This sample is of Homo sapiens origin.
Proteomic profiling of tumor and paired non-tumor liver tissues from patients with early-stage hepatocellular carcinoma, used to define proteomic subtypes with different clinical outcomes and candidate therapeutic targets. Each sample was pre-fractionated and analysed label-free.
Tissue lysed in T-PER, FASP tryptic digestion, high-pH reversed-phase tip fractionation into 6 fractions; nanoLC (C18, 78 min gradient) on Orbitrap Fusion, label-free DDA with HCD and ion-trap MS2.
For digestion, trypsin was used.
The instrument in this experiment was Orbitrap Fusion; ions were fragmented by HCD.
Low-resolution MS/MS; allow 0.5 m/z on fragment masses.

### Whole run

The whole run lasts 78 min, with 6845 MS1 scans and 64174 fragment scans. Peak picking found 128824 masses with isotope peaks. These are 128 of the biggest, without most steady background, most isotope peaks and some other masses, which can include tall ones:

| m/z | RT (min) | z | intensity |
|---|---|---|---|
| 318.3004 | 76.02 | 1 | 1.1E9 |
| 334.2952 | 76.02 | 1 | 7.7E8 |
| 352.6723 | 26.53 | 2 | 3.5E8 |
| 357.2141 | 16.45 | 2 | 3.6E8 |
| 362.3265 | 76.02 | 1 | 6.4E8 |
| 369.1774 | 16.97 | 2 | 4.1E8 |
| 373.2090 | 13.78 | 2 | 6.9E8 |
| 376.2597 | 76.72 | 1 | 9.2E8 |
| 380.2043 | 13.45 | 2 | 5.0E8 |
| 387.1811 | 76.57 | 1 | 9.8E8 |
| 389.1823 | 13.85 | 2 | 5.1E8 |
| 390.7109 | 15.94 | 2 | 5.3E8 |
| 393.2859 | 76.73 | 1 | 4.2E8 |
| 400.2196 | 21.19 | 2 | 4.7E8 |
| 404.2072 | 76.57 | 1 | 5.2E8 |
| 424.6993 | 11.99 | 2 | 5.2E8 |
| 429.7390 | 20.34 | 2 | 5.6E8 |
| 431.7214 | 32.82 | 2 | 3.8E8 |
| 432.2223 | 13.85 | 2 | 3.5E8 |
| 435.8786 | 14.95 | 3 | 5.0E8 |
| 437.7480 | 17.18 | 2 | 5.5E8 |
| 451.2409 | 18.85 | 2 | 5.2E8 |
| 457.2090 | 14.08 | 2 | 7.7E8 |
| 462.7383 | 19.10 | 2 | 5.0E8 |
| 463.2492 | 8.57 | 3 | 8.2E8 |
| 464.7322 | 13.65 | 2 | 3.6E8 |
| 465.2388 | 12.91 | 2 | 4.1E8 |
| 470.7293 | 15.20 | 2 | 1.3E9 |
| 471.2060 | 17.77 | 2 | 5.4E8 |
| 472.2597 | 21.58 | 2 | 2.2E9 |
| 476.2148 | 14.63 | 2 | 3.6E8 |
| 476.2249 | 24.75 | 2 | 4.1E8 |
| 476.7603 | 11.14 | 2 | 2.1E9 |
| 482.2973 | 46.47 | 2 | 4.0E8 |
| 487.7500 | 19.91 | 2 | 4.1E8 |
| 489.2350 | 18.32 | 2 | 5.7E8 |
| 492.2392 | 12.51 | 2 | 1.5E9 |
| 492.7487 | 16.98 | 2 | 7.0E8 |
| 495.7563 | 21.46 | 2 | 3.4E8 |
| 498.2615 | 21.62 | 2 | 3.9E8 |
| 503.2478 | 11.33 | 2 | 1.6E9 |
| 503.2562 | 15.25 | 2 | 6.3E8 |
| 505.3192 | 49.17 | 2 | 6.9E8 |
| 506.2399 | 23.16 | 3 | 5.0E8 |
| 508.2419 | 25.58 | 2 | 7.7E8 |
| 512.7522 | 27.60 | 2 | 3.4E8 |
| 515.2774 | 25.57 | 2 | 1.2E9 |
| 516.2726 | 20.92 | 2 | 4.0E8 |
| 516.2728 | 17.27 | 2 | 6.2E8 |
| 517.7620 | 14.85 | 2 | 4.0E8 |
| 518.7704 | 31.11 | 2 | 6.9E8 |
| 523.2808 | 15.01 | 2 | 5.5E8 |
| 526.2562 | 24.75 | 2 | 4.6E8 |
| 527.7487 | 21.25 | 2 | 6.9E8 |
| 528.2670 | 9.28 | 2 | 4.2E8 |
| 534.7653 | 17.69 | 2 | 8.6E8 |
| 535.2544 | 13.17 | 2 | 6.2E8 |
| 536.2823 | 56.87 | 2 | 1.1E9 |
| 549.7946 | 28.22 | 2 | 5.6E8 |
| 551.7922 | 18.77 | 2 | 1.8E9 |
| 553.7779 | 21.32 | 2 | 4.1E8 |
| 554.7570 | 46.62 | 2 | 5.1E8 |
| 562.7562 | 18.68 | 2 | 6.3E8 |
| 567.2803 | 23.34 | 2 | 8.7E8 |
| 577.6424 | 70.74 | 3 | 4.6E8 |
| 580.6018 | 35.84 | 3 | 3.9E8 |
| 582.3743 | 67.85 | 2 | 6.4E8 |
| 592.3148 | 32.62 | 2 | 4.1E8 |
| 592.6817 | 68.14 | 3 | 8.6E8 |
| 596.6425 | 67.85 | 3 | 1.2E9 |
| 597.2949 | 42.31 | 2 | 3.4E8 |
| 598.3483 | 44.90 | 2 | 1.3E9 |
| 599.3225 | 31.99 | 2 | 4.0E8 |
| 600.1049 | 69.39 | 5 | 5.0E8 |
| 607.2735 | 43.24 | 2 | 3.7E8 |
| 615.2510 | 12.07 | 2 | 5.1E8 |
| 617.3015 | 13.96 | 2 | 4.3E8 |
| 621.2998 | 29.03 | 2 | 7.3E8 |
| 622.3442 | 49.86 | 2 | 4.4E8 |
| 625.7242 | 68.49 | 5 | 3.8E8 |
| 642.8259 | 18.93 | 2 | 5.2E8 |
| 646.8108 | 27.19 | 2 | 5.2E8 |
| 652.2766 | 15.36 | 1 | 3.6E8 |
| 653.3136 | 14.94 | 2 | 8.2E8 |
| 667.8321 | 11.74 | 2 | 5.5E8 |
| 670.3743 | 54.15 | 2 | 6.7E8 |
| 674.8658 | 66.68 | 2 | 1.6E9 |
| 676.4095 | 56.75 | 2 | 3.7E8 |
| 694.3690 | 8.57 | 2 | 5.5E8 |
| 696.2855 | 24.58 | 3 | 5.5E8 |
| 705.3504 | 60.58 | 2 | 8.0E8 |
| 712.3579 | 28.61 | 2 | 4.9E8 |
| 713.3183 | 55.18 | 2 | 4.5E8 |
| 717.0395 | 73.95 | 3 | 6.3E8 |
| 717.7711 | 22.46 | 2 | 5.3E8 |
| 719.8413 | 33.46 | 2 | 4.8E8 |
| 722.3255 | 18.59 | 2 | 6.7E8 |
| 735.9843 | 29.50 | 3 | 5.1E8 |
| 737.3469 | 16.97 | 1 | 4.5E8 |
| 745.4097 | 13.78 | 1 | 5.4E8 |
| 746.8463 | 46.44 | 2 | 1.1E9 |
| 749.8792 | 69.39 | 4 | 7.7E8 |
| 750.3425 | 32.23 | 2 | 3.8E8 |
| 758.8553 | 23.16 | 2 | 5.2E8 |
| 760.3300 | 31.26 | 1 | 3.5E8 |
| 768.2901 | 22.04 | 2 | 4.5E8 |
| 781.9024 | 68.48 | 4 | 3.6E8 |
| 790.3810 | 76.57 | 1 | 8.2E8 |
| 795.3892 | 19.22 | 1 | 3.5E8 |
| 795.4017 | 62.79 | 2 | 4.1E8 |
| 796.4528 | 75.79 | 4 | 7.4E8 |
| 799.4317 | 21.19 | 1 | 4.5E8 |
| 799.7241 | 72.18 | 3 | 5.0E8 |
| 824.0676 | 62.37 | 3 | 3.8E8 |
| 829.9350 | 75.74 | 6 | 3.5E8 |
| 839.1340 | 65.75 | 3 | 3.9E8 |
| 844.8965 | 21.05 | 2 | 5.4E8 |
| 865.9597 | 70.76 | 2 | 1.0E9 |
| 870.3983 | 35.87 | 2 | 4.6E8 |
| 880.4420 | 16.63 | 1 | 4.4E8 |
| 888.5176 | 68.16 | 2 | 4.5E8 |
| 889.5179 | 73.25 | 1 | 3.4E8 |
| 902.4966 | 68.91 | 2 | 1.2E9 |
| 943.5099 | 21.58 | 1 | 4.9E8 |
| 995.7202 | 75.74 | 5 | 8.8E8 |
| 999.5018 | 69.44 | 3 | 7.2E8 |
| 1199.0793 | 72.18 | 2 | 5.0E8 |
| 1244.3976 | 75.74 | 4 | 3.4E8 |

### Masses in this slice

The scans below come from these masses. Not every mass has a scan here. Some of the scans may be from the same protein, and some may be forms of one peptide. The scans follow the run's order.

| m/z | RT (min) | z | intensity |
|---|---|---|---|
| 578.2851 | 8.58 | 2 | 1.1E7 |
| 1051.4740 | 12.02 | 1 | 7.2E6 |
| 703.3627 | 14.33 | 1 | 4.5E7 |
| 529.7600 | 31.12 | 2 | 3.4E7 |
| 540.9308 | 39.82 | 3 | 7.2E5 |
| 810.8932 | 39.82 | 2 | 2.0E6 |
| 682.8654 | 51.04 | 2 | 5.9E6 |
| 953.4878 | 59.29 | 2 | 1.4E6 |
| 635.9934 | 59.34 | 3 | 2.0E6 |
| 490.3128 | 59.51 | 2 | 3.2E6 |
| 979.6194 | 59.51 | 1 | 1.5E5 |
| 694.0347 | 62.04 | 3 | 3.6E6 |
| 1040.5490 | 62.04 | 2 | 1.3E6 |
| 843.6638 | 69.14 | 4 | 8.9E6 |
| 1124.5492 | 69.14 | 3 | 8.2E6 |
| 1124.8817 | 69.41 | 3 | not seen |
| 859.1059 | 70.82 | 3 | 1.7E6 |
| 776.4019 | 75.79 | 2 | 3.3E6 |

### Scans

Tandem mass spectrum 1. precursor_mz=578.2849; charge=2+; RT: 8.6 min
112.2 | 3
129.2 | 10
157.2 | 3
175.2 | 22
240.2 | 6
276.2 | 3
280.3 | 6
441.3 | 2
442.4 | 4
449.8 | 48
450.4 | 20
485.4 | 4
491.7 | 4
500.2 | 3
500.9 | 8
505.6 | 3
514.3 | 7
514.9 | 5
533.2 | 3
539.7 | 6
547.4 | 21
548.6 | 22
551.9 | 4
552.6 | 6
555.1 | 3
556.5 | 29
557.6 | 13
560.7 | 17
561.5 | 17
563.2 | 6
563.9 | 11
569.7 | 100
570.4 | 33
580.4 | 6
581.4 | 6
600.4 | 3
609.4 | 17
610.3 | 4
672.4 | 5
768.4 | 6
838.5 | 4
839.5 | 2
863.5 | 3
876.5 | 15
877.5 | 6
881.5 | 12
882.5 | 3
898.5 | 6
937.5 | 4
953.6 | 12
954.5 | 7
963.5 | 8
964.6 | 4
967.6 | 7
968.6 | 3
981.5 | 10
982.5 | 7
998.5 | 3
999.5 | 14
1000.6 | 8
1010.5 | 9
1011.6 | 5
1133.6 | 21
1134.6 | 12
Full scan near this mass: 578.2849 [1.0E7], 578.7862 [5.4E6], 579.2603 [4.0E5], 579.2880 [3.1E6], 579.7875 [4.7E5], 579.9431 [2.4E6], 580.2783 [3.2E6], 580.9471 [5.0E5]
Hits:
  KELSEPSSTR + a sodium ion in place of a proton (+21.982 Da) (site open), probability 90%
Peak annotations:
ion	m/z
y1-H2O+	157.2
y1+	175.2
y2+	276.2
b2+	280.3
y4+	450.4
y9++	514.3
y5+	547.4
prec-H2O++	569.7
b5+	609.4
b5+ iso1	610.3
b8-NH3+	863.5
y8+	876.5
y8+ iso1	877.5
b9-H2O+	963.5
b9+	981.5
b9+ iso1	982.5
y9-NH3+	1010.5
y9-NH3+ iso1	1011.6

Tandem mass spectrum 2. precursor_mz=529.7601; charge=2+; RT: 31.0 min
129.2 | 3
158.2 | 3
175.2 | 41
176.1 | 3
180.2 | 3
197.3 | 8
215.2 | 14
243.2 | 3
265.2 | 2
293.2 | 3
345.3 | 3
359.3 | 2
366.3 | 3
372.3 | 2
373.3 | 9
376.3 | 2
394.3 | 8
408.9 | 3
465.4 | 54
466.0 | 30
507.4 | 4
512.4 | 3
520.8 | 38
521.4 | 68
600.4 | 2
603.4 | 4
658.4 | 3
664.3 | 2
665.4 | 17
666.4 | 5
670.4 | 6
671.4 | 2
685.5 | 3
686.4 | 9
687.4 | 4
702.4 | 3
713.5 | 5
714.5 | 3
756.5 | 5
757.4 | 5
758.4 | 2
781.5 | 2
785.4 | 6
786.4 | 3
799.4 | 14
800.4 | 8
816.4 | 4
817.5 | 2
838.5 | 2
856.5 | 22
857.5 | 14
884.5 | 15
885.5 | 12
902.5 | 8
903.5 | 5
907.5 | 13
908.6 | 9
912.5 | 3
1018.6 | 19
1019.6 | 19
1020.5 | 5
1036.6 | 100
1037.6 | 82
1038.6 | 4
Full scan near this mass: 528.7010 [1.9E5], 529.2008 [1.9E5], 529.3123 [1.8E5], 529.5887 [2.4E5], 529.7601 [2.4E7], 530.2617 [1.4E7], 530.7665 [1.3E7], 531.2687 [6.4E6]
Hits:
  EIEYEVVR, carrying a sodium ion in place of a proton (+21.982 Da) at an undetermined site, probability 90%
Peak annotations:
ion	m/z
y1-NH3+	158.2
y1+	175.2
a2+	215.2
b2+	243.2
a3+	366.3
y3+	373.3
b3-H2O+	376.3
b3+	394.3
y6++	408.9
y7++	465.4
prec-H2O++	520.8
y5+	665.4
y5+ iso1	666.4
b5+	686.4
b5+ iso1	687.4
b6+	785.4
b6+ iso1	786.4
y6-NH3+	799.4
y6-NH3+ iso1	800.4
y6+	816.4
y6+ iso1	817.5
a7+	856.5
b7+	884.5
y7-NH3+	912.5

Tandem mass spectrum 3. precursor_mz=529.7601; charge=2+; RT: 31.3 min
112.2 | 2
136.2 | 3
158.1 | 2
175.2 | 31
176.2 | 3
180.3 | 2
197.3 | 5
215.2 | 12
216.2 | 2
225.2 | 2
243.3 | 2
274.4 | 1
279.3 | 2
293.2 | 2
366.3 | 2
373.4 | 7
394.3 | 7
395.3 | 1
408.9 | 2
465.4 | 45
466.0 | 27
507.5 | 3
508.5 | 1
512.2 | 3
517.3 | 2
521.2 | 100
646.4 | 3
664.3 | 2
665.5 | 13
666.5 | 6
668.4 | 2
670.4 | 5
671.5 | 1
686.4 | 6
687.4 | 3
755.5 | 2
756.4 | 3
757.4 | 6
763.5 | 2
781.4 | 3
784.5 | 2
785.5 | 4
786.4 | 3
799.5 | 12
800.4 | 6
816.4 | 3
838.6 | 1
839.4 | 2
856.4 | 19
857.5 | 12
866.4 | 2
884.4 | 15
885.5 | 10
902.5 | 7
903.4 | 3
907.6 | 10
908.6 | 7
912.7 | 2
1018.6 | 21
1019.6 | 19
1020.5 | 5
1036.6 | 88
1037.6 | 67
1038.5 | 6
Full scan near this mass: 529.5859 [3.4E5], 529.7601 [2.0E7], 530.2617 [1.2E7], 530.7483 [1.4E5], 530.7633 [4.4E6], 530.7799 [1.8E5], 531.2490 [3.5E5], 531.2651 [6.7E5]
Hits: unidentified

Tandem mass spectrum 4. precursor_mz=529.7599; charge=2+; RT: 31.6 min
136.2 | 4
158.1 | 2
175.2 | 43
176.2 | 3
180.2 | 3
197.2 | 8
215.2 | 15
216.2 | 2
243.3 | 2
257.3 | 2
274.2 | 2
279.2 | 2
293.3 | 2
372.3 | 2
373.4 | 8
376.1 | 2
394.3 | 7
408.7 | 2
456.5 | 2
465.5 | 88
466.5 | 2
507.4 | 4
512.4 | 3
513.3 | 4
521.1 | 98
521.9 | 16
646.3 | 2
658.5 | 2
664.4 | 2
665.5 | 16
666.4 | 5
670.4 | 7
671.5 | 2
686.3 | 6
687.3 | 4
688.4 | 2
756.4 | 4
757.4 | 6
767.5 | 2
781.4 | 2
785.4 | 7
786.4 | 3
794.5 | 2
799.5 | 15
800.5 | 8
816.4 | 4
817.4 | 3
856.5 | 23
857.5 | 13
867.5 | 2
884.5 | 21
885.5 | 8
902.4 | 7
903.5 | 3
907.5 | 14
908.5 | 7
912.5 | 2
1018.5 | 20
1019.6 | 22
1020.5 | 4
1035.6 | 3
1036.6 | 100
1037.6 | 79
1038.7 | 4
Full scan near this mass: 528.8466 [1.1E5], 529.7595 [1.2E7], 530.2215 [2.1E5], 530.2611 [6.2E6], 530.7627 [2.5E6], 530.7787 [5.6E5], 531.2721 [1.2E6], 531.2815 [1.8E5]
The same precursor as scan 2. A modification may sit on another residue here, which would move the fragments between the two sites. The peaks in common include scan 2's b3+, b5+, b6+, b7+, y1+, y3+ and y5+.
Hits:
  EIEYEVVR, carrying a sodium ion in place of a proton (+21.982 Da) at an undetermined site, probability 90%
Peak annotations:
ion	m/z
Y immonium	136.2
y1-NH3+	158.1
y1+	175.2
y2-NH3+	257.3
y2+	274.2
y3+	373.4
b3+	394.3
prec-H2O++	521.1
y5+	665.5
y5+ iso1	666.4
b5+	686.3
a6+	757.4
b6-H2O+	767.5
b6+	785.4
b6+ iso1	786.4
y6+	794.5
a7+	856.5
b7+	884.5
b7+ iso1	885.5
y7+	907.5
y7+ iso1	908.5

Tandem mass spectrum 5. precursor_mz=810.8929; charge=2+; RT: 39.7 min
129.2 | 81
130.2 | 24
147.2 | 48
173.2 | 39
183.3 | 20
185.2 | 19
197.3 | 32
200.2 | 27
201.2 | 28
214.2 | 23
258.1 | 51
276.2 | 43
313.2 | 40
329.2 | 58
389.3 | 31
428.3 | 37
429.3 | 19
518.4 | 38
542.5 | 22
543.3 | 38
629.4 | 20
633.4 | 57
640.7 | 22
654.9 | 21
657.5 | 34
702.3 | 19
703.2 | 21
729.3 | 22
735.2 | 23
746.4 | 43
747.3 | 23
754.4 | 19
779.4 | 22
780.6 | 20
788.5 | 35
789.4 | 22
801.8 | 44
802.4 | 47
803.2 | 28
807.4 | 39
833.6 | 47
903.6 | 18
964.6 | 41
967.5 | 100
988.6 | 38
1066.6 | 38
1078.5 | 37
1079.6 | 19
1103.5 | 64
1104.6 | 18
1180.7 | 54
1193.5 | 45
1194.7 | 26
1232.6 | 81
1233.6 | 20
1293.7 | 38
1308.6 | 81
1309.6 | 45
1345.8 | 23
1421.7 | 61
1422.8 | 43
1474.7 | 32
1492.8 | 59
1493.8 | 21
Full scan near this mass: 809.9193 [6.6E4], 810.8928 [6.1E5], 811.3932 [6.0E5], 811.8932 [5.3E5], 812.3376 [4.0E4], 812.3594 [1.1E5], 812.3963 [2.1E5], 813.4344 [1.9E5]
Hits:
  KAIDDNMSLDEIEK, probability 99%
Peak annotations:
ion	m/z
y1-H2O+	129.2
y1+	147.2
b2+	200.2
y2+	276.2
b3+	313.2
y3+	389.3
b4+	428.3
y4+	518.4
b5+	543.3
a6+	629.4
y5+	633.4
y11++	654.9
b6+	657.5
y6+	746.4
y6+ iso1	747.3
b7+	788.5
b7+ iso1	789.4
prec-H2O++	801.8
y7+	833.6
y8+	964.6
b9+	988.6
y9+	1078.5
y9+ iso1	1079.6
b10+	1103.5
b10+ iso1	1104.6
y10+	1193.5
y10+ iso1	1194.7
b11+	1232.6
b11+ iso1	1233.6
y11+	1308.6
y11+ iso1	1309.6
b12+	1345.8
y12+	1421.7
y12+ iso1	1422.8
b13+	1474.7
y13+	1492.8
y13+ iso1	1493.8

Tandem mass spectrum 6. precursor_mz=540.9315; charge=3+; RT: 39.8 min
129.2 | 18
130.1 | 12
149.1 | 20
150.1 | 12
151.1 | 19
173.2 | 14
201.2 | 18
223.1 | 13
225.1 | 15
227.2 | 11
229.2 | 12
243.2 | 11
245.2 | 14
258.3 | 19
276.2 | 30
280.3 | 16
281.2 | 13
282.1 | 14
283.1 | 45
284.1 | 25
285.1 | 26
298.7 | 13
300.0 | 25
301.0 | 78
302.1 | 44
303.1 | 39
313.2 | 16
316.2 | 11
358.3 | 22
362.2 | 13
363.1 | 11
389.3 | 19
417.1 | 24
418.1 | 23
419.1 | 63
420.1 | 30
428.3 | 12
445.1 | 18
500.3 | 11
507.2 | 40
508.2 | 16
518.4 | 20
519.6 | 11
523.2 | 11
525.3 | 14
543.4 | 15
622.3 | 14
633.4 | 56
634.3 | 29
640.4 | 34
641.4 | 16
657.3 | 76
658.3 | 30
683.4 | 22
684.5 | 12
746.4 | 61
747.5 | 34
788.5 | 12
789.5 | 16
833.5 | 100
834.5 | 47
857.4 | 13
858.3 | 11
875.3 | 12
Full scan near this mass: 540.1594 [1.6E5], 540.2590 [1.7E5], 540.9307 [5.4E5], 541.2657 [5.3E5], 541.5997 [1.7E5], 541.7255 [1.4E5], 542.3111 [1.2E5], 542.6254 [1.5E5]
The same neutral mass as scan 5, in a different charge state and at about the same time. Recurring here: that scan's b4+, b6+, y2+, y3+, y4+, y5+, y6+ and y7+.
Hits:
  KAIDDNMSLDEIEK, probability 99%
Peak annotations:
ion	m/z
y1-H2O+	129.2
y2+	276.2
b3+	313.2
y3+	389.3
b4+	428.3
y4-H2O+	500.3
y4+	518.4
b5-H2O+	525.3
b10-H2O++ or b5+	543.4
y5+	633.4
y5+ iso1	634.3
b6+	657.3
b6+ iso1	658.3
y6+	746.4
y6+ iso1	747.5
y7+	833.5
y7+ iso1	834.5
b8-H2O+	857.4
b8+	875.3

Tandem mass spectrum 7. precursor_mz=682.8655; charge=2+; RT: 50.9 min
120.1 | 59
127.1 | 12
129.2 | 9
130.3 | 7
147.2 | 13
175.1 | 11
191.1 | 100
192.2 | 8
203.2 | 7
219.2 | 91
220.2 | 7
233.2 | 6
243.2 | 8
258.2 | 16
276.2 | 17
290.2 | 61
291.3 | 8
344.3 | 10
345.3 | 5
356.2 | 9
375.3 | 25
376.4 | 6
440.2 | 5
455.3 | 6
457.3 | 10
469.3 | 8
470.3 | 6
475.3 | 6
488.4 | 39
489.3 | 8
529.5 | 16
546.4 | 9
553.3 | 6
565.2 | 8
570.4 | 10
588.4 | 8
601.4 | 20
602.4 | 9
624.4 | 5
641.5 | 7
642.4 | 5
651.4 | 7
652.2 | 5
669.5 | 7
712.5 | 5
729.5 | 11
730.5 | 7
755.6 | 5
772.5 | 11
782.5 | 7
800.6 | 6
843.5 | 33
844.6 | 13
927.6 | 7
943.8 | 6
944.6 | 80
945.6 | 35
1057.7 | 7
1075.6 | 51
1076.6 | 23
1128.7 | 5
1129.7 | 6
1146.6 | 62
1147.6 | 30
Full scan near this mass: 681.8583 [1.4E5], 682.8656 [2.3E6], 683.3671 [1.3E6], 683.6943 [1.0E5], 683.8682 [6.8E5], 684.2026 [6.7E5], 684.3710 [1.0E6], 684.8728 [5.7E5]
Hits:
  AFAMTNQILVEK, probability 99%
Peak annotations:
ion	m/z
F immonium	120.1
y1-H2O+	129.2
y1+	147.2
a2+	191.1
b2+	219.2
y2-H2O+	258.2
y2+	276.2
b3+	290.2
y6-H2O++	356.2
y3+	375.3
y3+ iso1	376.4
y4+	488.4
y4+ iso1	489.3
y9-H2O++	529.5
y5+	601.4
y5+ iso1	602.4
y6-NH3+	712.5
y6+	729.5
y7+	843.5
y7+ iso1	844.6
y8-NH3+	927.6
y8+	944.6
y8+ iso1	945.6
y9-H2O+	1057.7
y9+	1075.6
y9+ iso1	1076.6
y10-H2O+	1128.7
y10-NH3+	1129.7
y10+	1146.6
y10+ iso1	1147.6

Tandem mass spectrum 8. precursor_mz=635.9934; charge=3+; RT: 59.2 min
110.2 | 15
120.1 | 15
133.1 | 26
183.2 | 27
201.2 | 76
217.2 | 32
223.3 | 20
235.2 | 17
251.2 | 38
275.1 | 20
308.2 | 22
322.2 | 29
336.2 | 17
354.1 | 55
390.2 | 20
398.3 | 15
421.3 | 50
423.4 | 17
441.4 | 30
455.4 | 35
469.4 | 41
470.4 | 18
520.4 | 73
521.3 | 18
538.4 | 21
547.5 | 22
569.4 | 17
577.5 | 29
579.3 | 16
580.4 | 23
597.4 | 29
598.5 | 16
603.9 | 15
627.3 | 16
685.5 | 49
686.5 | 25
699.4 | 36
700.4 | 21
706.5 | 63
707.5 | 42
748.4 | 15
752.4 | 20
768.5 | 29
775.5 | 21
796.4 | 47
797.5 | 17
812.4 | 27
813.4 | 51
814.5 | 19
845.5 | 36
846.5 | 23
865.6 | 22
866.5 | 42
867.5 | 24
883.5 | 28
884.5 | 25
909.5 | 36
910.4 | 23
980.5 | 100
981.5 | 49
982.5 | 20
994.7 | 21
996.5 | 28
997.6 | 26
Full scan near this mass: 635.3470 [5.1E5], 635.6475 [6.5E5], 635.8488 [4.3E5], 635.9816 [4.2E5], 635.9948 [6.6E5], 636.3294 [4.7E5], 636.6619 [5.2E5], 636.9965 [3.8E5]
Hits:
  HLGIVGEC(+57.02)NIQFALHPT, probability 99%
Peak annotations:
ion	m/z
H immonium	110.2
y2+	217.2
a2+	223.3
b2+	251.2
b3+	308.2
y3-H2O+	336.2
y3+	354.1
b4+	421.3
b5+	520.4
b5+ iso1	521.3
y5+	538.4
b10++	547.5
b6+	577.5
y6+	685.5
y6+ iso1	686.5
b7+	706.5
y7+	813.4
y7+ iso1	814.5
b15++	845.5
b8+	866.5
b8+ iso1	867.5
b9+	980.5
b9+ iso1	981.5

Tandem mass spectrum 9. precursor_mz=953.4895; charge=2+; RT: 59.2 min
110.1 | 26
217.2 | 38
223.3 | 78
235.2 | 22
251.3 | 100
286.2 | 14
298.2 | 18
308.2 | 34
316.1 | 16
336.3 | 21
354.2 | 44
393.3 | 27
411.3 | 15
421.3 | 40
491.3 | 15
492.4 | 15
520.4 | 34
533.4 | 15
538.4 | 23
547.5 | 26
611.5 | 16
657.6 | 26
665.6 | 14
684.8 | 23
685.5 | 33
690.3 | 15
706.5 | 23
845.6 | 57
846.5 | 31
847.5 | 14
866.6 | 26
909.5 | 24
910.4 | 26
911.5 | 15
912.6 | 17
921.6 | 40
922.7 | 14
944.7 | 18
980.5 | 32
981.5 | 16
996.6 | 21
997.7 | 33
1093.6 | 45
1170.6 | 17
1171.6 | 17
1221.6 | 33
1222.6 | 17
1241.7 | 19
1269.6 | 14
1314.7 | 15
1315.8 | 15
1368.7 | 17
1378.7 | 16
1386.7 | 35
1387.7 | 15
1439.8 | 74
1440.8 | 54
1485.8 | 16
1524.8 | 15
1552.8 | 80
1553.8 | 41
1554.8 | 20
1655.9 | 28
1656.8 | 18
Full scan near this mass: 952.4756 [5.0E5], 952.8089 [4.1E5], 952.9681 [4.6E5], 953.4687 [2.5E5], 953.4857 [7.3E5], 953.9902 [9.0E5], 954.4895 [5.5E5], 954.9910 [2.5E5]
The same neutral mass as scan 8, in a different charge state and at about the same time. The peaks in common include that scan's b8+, b9+, b10++, b15++, y2+, y3+, y5+ and y6+.
Hits:
  HLGIVGEC(+57.02)NIQFALHPT, probability 99%
Peak annotations:
ion	m/z
y2+	217.2
a2+	223.3
b2+	251.3
b3+	308.2
y3-H2O+	336.3
y3+	354.2
a4+	393.3
b4+	421.3
a5+	492.4
b5+	520.4
y5+	538.4
b10++	547.5
b11++	611.5
y11++	665.6
y6+	685.5
b7+	706.5
b15++	845.6
b8+	866.6
y8-NH3+	909.5
prec-H2O++	944.7
b9+	980.5
b9+ iso1	981.5
b10+	1093.6
b11+	1221.6
b11+ iso1	1222.6
b12+	1368.7
y12+	1386.7
y12+ iso1	1387.7
b13+	1439.8
b13+ iso1	1440.8
y13+	1485.8
a14+	1524.8
b14+	1552.8
b14+ iso1	1553.8
y15+	1655.9
y15+ iso1	1656.8

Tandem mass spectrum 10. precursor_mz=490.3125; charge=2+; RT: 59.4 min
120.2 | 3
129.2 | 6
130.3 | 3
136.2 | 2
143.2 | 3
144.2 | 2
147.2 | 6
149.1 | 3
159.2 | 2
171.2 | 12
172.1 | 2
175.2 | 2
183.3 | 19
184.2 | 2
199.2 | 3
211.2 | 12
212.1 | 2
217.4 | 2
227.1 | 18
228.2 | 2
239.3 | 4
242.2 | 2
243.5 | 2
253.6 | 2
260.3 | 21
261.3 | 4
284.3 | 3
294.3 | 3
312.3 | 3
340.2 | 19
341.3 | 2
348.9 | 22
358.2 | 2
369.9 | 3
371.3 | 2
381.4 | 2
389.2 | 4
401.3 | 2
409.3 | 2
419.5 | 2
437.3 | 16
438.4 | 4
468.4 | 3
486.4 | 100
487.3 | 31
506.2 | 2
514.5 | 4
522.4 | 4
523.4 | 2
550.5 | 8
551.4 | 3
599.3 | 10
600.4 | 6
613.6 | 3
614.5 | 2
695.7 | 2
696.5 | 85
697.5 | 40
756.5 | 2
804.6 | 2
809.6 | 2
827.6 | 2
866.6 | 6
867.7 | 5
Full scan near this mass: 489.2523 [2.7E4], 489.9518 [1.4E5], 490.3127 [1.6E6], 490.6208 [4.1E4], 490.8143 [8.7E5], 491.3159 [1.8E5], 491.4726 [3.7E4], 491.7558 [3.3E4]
Hits:
  LGIPLPEIK, probability 99%
Peak annotations:
ion	m/z
y1-H2O+	129.2
a2+	143.2
y1+	147.2
b2+	171.2
y2-H2O+	242.2
y2+	260.3
b3+	284.3
y6++	348.9
b4+	381.4
y3+	389.2
y4-H2O+	468.4
y4+	486.4
y4+ iso1	487.3
y5+	599.3
y6+	696.5
y6+ iso1	697.5
y7+	809.6
y8+	866.6

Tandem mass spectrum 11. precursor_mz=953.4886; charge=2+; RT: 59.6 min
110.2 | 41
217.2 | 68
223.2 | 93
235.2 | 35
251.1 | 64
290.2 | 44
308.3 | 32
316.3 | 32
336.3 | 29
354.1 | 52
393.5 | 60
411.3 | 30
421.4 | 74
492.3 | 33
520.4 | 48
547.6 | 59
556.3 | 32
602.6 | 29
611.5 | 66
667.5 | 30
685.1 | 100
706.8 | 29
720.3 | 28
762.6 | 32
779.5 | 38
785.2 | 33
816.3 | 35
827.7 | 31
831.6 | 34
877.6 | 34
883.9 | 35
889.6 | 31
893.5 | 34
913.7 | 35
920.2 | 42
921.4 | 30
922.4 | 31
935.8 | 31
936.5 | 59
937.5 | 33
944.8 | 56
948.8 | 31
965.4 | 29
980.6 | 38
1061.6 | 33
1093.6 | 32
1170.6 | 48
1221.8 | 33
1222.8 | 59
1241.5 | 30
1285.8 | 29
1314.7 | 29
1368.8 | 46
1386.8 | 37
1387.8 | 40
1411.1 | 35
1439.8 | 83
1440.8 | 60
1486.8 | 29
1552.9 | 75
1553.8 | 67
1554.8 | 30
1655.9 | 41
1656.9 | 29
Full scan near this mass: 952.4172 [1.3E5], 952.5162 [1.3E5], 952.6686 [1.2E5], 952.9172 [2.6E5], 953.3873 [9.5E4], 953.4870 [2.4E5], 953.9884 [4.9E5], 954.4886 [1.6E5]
Same precursor as scan 9 and at about the same time. Recurring here: that scan's b11+, b12+, b13+, b14+, y2+, y3+, y12+ and y15+.
Hits:
  HLGIVGEC(+57.02)NIQFALHPT, probability 99%
Peak annotations:
ion	m/z
y2+	217.2
a2+	223.2
b2+	251.1
b3-H2O+	290.2
b3+	308.3
y3-H2O+	336.3
y3+	354.1
b4+	421.4
b5+	520.4
b11-H2O++	602.6
b7+	706.8
b13++	720.3
prec-H2O++	944.8
b9+	980.6
b10+	1093.6
b11+	1221.8
b12+	1368.8
y12+	1386.8
y12+ iso1	1387.8
b13+	1439.8
b13+ iso1	1440.8
b14+	1552.9
b14+ iso1	1553.8
y15+	1655.9
y15+ iso1	1656.9

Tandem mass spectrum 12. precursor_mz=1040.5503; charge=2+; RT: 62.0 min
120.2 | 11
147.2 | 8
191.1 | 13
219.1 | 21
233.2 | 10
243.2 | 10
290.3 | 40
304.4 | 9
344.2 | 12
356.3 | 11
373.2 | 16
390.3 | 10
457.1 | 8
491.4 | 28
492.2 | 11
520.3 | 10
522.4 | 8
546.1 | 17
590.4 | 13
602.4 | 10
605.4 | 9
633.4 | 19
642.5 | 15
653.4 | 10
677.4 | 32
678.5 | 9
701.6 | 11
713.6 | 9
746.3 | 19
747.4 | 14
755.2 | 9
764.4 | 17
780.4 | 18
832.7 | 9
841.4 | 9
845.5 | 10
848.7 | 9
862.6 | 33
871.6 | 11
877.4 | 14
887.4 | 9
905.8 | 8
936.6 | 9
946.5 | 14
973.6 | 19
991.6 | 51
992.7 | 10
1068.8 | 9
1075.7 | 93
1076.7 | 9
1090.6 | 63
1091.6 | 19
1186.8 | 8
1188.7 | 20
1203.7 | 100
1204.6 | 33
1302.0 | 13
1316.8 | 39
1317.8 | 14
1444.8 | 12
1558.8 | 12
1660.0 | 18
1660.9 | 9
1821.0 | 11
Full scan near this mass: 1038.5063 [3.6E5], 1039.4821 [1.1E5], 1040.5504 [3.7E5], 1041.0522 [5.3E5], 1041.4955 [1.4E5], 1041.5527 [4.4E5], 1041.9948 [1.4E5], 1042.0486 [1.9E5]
Against scan 7, this peptide measures about 715.37 Da heavier. Shared peaks include that scan's b2+, b3+ and y1+. Moved by the same mass: that scan's y2+ to 991.6 (y8+ here), y3+ to 1090.6 (y9+ here), y4+ to 1203.7 (y10+ here), y5+ to 1316.8 (y11+ here), y6+ to 1444.8 (y12+ here).
Hits:
  AFAMTNQILVEK(+57.02)SVTGWK, probability 90%
Peak annotations:
ion	m/z
F immonium	120.2
y1+	147.2
a2+	191.1
b2+	219.1
b3+	290.3
y3+	390.3
y4+	491.4
y4+ iso1	492.2
b5+	522.4
y9++	546.1
y5+	590.4
y10++	602.4
y6+	677.4
y6+ iso1	678.5
b7-H2O+	746.3
b7+	764.4
y7-NH3+	845.5
y7+	862.6
b8+	877.4
b9-NH3+ or y8-H2O+	973.6
y8+	991.6
y8+ iso1	992.7
y9+	1090.6
y9+ iso1	1091.6
y10-NH3+	1186.8
y10+	1203.7
y10+ iso1	1204.6
y11+	1316.8
y11+ iso1	1317.8
y12+	1444.8
y13+	1558.8
y14+	1660.0
y14+ iso1	1660.9

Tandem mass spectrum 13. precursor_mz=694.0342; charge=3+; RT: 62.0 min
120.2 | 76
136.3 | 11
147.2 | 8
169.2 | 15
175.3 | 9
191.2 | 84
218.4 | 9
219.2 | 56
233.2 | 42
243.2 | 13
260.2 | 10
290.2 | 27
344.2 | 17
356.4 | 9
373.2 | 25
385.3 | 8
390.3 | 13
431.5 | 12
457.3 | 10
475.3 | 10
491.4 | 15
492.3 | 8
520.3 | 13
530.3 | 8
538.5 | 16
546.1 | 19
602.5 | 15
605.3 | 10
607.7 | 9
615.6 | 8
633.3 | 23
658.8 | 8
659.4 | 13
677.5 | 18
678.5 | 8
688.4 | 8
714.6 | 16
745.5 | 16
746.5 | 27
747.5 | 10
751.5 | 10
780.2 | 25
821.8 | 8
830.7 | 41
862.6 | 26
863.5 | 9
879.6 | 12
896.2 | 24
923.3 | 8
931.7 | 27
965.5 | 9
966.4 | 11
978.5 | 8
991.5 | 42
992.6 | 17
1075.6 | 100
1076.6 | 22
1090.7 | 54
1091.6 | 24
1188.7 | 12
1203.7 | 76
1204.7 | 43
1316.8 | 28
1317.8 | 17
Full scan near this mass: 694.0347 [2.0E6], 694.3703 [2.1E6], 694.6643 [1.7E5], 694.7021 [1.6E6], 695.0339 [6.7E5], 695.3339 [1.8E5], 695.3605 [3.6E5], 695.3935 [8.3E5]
The same neutral mass as scan 12, in a different charge state and at about the same time. Recurring here: scan 12's y6+, y7+, y8+, y9+, y9++, y10+, y10++ and y11+.
Hits:
  AFAMTNQILVEK(+57.02)SVTGWK, probability 90%
Peak annotations:
ion	m/z
F immonium	120.2
y1+	147.2
a2+	191.2
b2+	219.2
b3+	290.2
y3-NH3+	373.2
y3+	390.3
y4+	491.4
y9++	546.1
y10++	602.5
y16-H2O+++	615.6
y11++	658.8
y6+	677.5
y6+ iso1	678.5
prec-H2O+++	688.4
y13++	780.2
y14++	830.7
y7+	862.6
y7+ iso1	863.5
y15++	896.2
y16++	931.7
y8+	991.5
y8+ iso1	992.6
y9+	1090.7
y9+ iso1	1091.6
y10+	1203.7
y10+ iso1	1204.7
y11+	1316.8
y11+ iso1	1317.8

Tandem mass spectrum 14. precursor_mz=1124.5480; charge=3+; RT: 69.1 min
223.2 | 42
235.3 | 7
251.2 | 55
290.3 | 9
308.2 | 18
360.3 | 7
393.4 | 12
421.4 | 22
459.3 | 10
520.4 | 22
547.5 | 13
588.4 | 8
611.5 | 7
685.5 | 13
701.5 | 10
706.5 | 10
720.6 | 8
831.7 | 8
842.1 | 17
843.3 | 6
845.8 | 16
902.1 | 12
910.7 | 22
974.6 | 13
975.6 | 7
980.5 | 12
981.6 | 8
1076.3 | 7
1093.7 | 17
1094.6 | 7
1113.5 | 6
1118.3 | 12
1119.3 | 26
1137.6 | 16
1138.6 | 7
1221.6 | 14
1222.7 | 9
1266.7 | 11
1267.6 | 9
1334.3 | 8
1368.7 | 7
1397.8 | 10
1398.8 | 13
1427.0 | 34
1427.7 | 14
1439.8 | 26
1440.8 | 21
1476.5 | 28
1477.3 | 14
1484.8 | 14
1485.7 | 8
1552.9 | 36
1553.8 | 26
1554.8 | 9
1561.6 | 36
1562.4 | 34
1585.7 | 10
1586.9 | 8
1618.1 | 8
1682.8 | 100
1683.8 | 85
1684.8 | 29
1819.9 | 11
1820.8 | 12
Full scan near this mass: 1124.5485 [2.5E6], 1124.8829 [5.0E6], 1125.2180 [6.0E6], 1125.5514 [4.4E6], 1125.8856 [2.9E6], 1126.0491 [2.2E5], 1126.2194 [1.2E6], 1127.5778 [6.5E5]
Against scan 9, this peptide measures about 1465.66 Da heavier. The peaks in common include that scan's b10+, b10++, b11+, b11++, b12+, b13+, b14+ and b15++. Shifted by that mass: scan 9's y2+ to 1682.8 (y14+ here), y3+ to 1819.9 (y15+ here).
Hits:
  HLGIVGEC(+57.02)NIQFALHPTSMEYC(+57.02)IIEVNAR, probability 99%
Peak annotations:
ion	m/z
a2+	223.2
b2+	251.2
b3-H2O+	290.3
b3+	308.2
y3+	360.3
a4+	393.4
b4+	421.4
y4+	459.3
b5+	520.4
b10++	547.5
y5+	588.4
b11++	611.5
y6+	701.5
b7+	706.5
b13++	720.6
y14++	842.1
b15++	845.8
y15++	910.7
y8+	974.6
y8+ iso1	975.6
b9+	980.5
b9+ iso1	981.6
y18++	1076.3
b10+	1093.7
b10+ iso1	1094.6
b20++	1118.3
y9+	1137.6
y9+ iso1	1138.6
b11+	1221.6
b11+ iso1	1222.7
y10+	1266.7
y10+ iso1	1267.6
b12+	1368.7
y11+	1397.8
y24++	1427.0
b13+	1439.8
b13+ iso1	1440.8
y25++	1476.5
y12+	1484.8
y12+ iso1	1485.7
b14+	1552.9
b14+ iso1	1553.8
y27++	1561.6
y13+	1585.7
y13+ iso1	1586.9
y28++	1618.1
y14+	1682.8
y14+ iso1	1683.8
y15+	1819.9
y15+ iso1	1820.8

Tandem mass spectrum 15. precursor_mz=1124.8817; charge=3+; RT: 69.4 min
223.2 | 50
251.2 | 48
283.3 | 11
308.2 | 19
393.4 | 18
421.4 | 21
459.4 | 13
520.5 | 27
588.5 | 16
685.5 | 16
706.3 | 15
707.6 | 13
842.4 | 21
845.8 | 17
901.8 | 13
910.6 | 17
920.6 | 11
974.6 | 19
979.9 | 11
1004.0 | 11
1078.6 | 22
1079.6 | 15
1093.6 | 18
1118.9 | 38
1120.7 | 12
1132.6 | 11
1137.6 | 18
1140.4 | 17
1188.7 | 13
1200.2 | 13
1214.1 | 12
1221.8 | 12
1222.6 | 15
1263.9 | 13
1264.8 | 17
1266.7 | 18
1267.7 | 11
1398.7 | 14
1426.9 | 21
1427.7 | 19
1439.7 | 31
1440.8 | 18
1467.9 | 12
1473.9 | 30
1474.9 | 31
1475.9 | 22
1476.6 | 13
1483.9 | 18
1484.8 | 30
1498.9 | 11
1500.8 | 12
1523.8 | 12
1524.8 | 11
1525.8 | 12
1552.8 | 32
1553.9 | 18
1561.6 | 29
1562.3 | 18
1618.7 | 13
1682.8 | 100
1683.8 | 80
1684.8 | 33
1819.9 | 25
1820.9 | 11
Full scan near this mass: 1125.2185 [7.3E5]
Hits:
  HLGIVGEC(+57.02)NIQ(+0.98)FALHPTSMEYC(+57.02)IIEVNAR, probability 50%
  HLGIVGEC(+57.02)NIQFALHPTSMEYC(+57.02)IIEVNAR via the M+1 peak, probability 25%
Peak annotations under the best match:
ion	m/z
a2+	223.2
b2+	251.2
b3+	308.2
b4+	421.4
y4+	459.4
b5+	520.5
y5+	588.5
b12++	685.5
b7+	706.3
y15++	910.6
y8+	974.6
b10+	1093.6
y9+	1137.6
y19++	1140.4
b21++	1200.2
b11+	1222.6
y10+	1266.7
y10+ iso1	1267.7
y23++	1398.7
y25-H2O++	1467.9
y25++	1476.6
y12+	1484.8
y27-H2O++	1552.8
y27++	1561.6
y28++	1618.7
y14+	1682.8
y14+ iso1	1683.8
y15+	1819.9
y15+ iso1	1820.9

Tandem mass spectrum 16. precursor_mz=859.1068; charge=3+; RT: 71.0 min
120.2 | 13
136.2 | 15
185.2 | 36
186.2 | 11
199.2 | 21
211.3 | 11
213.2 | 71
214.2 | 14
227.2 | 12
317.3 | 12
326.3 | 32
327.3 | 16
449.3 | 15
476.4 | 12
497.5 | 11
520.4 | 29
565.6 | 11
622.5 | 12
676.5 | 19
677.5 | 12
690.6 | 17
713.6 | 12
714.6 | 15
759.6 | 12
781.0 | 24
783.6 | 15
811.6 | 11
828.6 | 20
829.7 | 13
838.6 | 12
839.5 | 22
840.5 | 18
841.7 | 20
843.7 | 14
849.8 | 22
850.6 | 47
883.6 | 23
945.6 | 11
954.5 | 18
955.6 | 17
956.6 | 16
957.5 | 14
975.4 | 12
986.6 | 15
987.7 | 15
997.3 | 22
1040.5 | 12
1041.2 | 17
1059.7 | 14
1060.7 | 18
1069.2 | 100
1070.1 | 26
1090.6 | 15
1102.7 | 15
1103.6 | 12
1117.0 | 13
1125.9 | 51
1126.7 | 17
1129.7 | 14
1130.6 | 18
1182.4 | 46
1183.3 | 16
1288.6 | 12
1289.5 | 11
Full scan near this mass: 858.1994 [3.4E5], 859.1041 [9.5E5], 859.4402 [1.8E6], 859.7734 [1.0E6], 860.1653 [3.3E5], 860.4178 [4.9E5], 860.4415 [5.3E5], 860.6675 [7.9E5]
Hits:
  VLILGSGGLSIGQAGEFDYSGSQAVK plus a sodium ion in place of a proton (+21.982 Da), site not determined, probability 40%
Peak annotations:
ion	m/z
F immonium	120.2
Y immonium	136.2
a2+	185.2
b2+	213.2
y3+	317.3
b3+	326.3
b7-H2O+	622.5
y7+	676.5
y15++	783.6
b17++	811.6
y8+	839.5
y17++	883.6
y9+	954.5
y20++	997.3
y21++	1040.5
y22++	1069.2
y23++	1125.9
y24++	1182.4

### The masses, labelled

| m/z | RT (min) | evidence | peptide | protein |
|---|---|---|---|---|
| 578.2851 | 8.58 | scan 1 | KELSEPSSTR, carrying a sodium ion in place of a proton (+21.982 Da) at an undetermined site | CPS1 |
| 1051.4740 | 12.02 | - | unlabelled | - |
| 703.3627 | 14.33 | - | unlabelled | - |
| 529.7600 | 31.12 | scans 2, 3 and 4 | EIEYEVVR + a sodium ion in place of a proton (+21.982 Da) (site open) | CPS1 (or a close relative) |
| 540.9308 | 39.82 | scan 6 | KAIDDNMSLDEIEK | CPS1 |
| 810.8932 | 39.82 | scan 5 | KAIDDNMSLDEIEK | CPS1 |
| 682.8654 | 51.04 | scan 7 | AFAMTNQILVEK | CPS1 |
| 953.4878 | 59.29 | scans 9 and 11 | HLGIVGEC(+57.02)NIQFALHPT | CPS1 |
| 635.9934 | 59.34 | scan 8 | HLGIVGEC(+57.02)NIQFALHPT | CPS1 |
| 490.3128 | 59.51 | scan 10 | LGIPLPEIK | CPS1 |
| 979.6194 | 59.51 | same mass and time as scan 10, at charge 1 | LGIPLPEIK | CPS1 |
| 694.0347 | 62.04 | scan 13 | AFAMTNQILVEK(+57.02)SVTGWK | CPS1 |
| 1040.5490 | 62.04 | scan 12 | AFAMTNQILVEK(+57.02)SVTGWK | CPS1 |
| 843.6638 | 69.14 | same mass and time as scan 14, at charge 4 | HLGIVGEC(+57.02)NIQFALHPTSMEYC(+57.02)IIEVNAR | CPS1 |
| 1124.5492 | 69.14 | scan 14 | HLGIVGEC(+57.02)NIQFALHPTSMEYC(+57.02)IIEVNAR | CPS1 |
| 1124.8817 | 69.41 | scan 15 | HLGIVGEC(+57.02)NIQ(+0.98)FALHPTSMEYC(+57.02)IIEVNAR (only a guess) | CPS1, if the peptide is right |
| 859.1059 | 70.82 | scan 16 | VLILGSGGLSIGQAGEFDYSGSQAVK, carrying a sodium ion in place of a proton (+21.982 Da) at an undetermined site (only a guess) | CPS1, if the peptide is right |
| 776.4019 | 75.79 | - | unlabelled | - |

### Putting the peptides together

- Scans 1, 2, 4, 5, 6, 7, 8, 9, 10, 11, 12, 13 and 14: 8 peptides of Carbamoyl-phosphate synthase [ammonia], mitochondrial (CPS1, P31327). These scans cover residues 613-638, 690-718, 743-751, 841-850 and 856-869 of its 1500 residues. 1 of the peptides could also come from a close relative. Scans 15 and 16 may belong here too.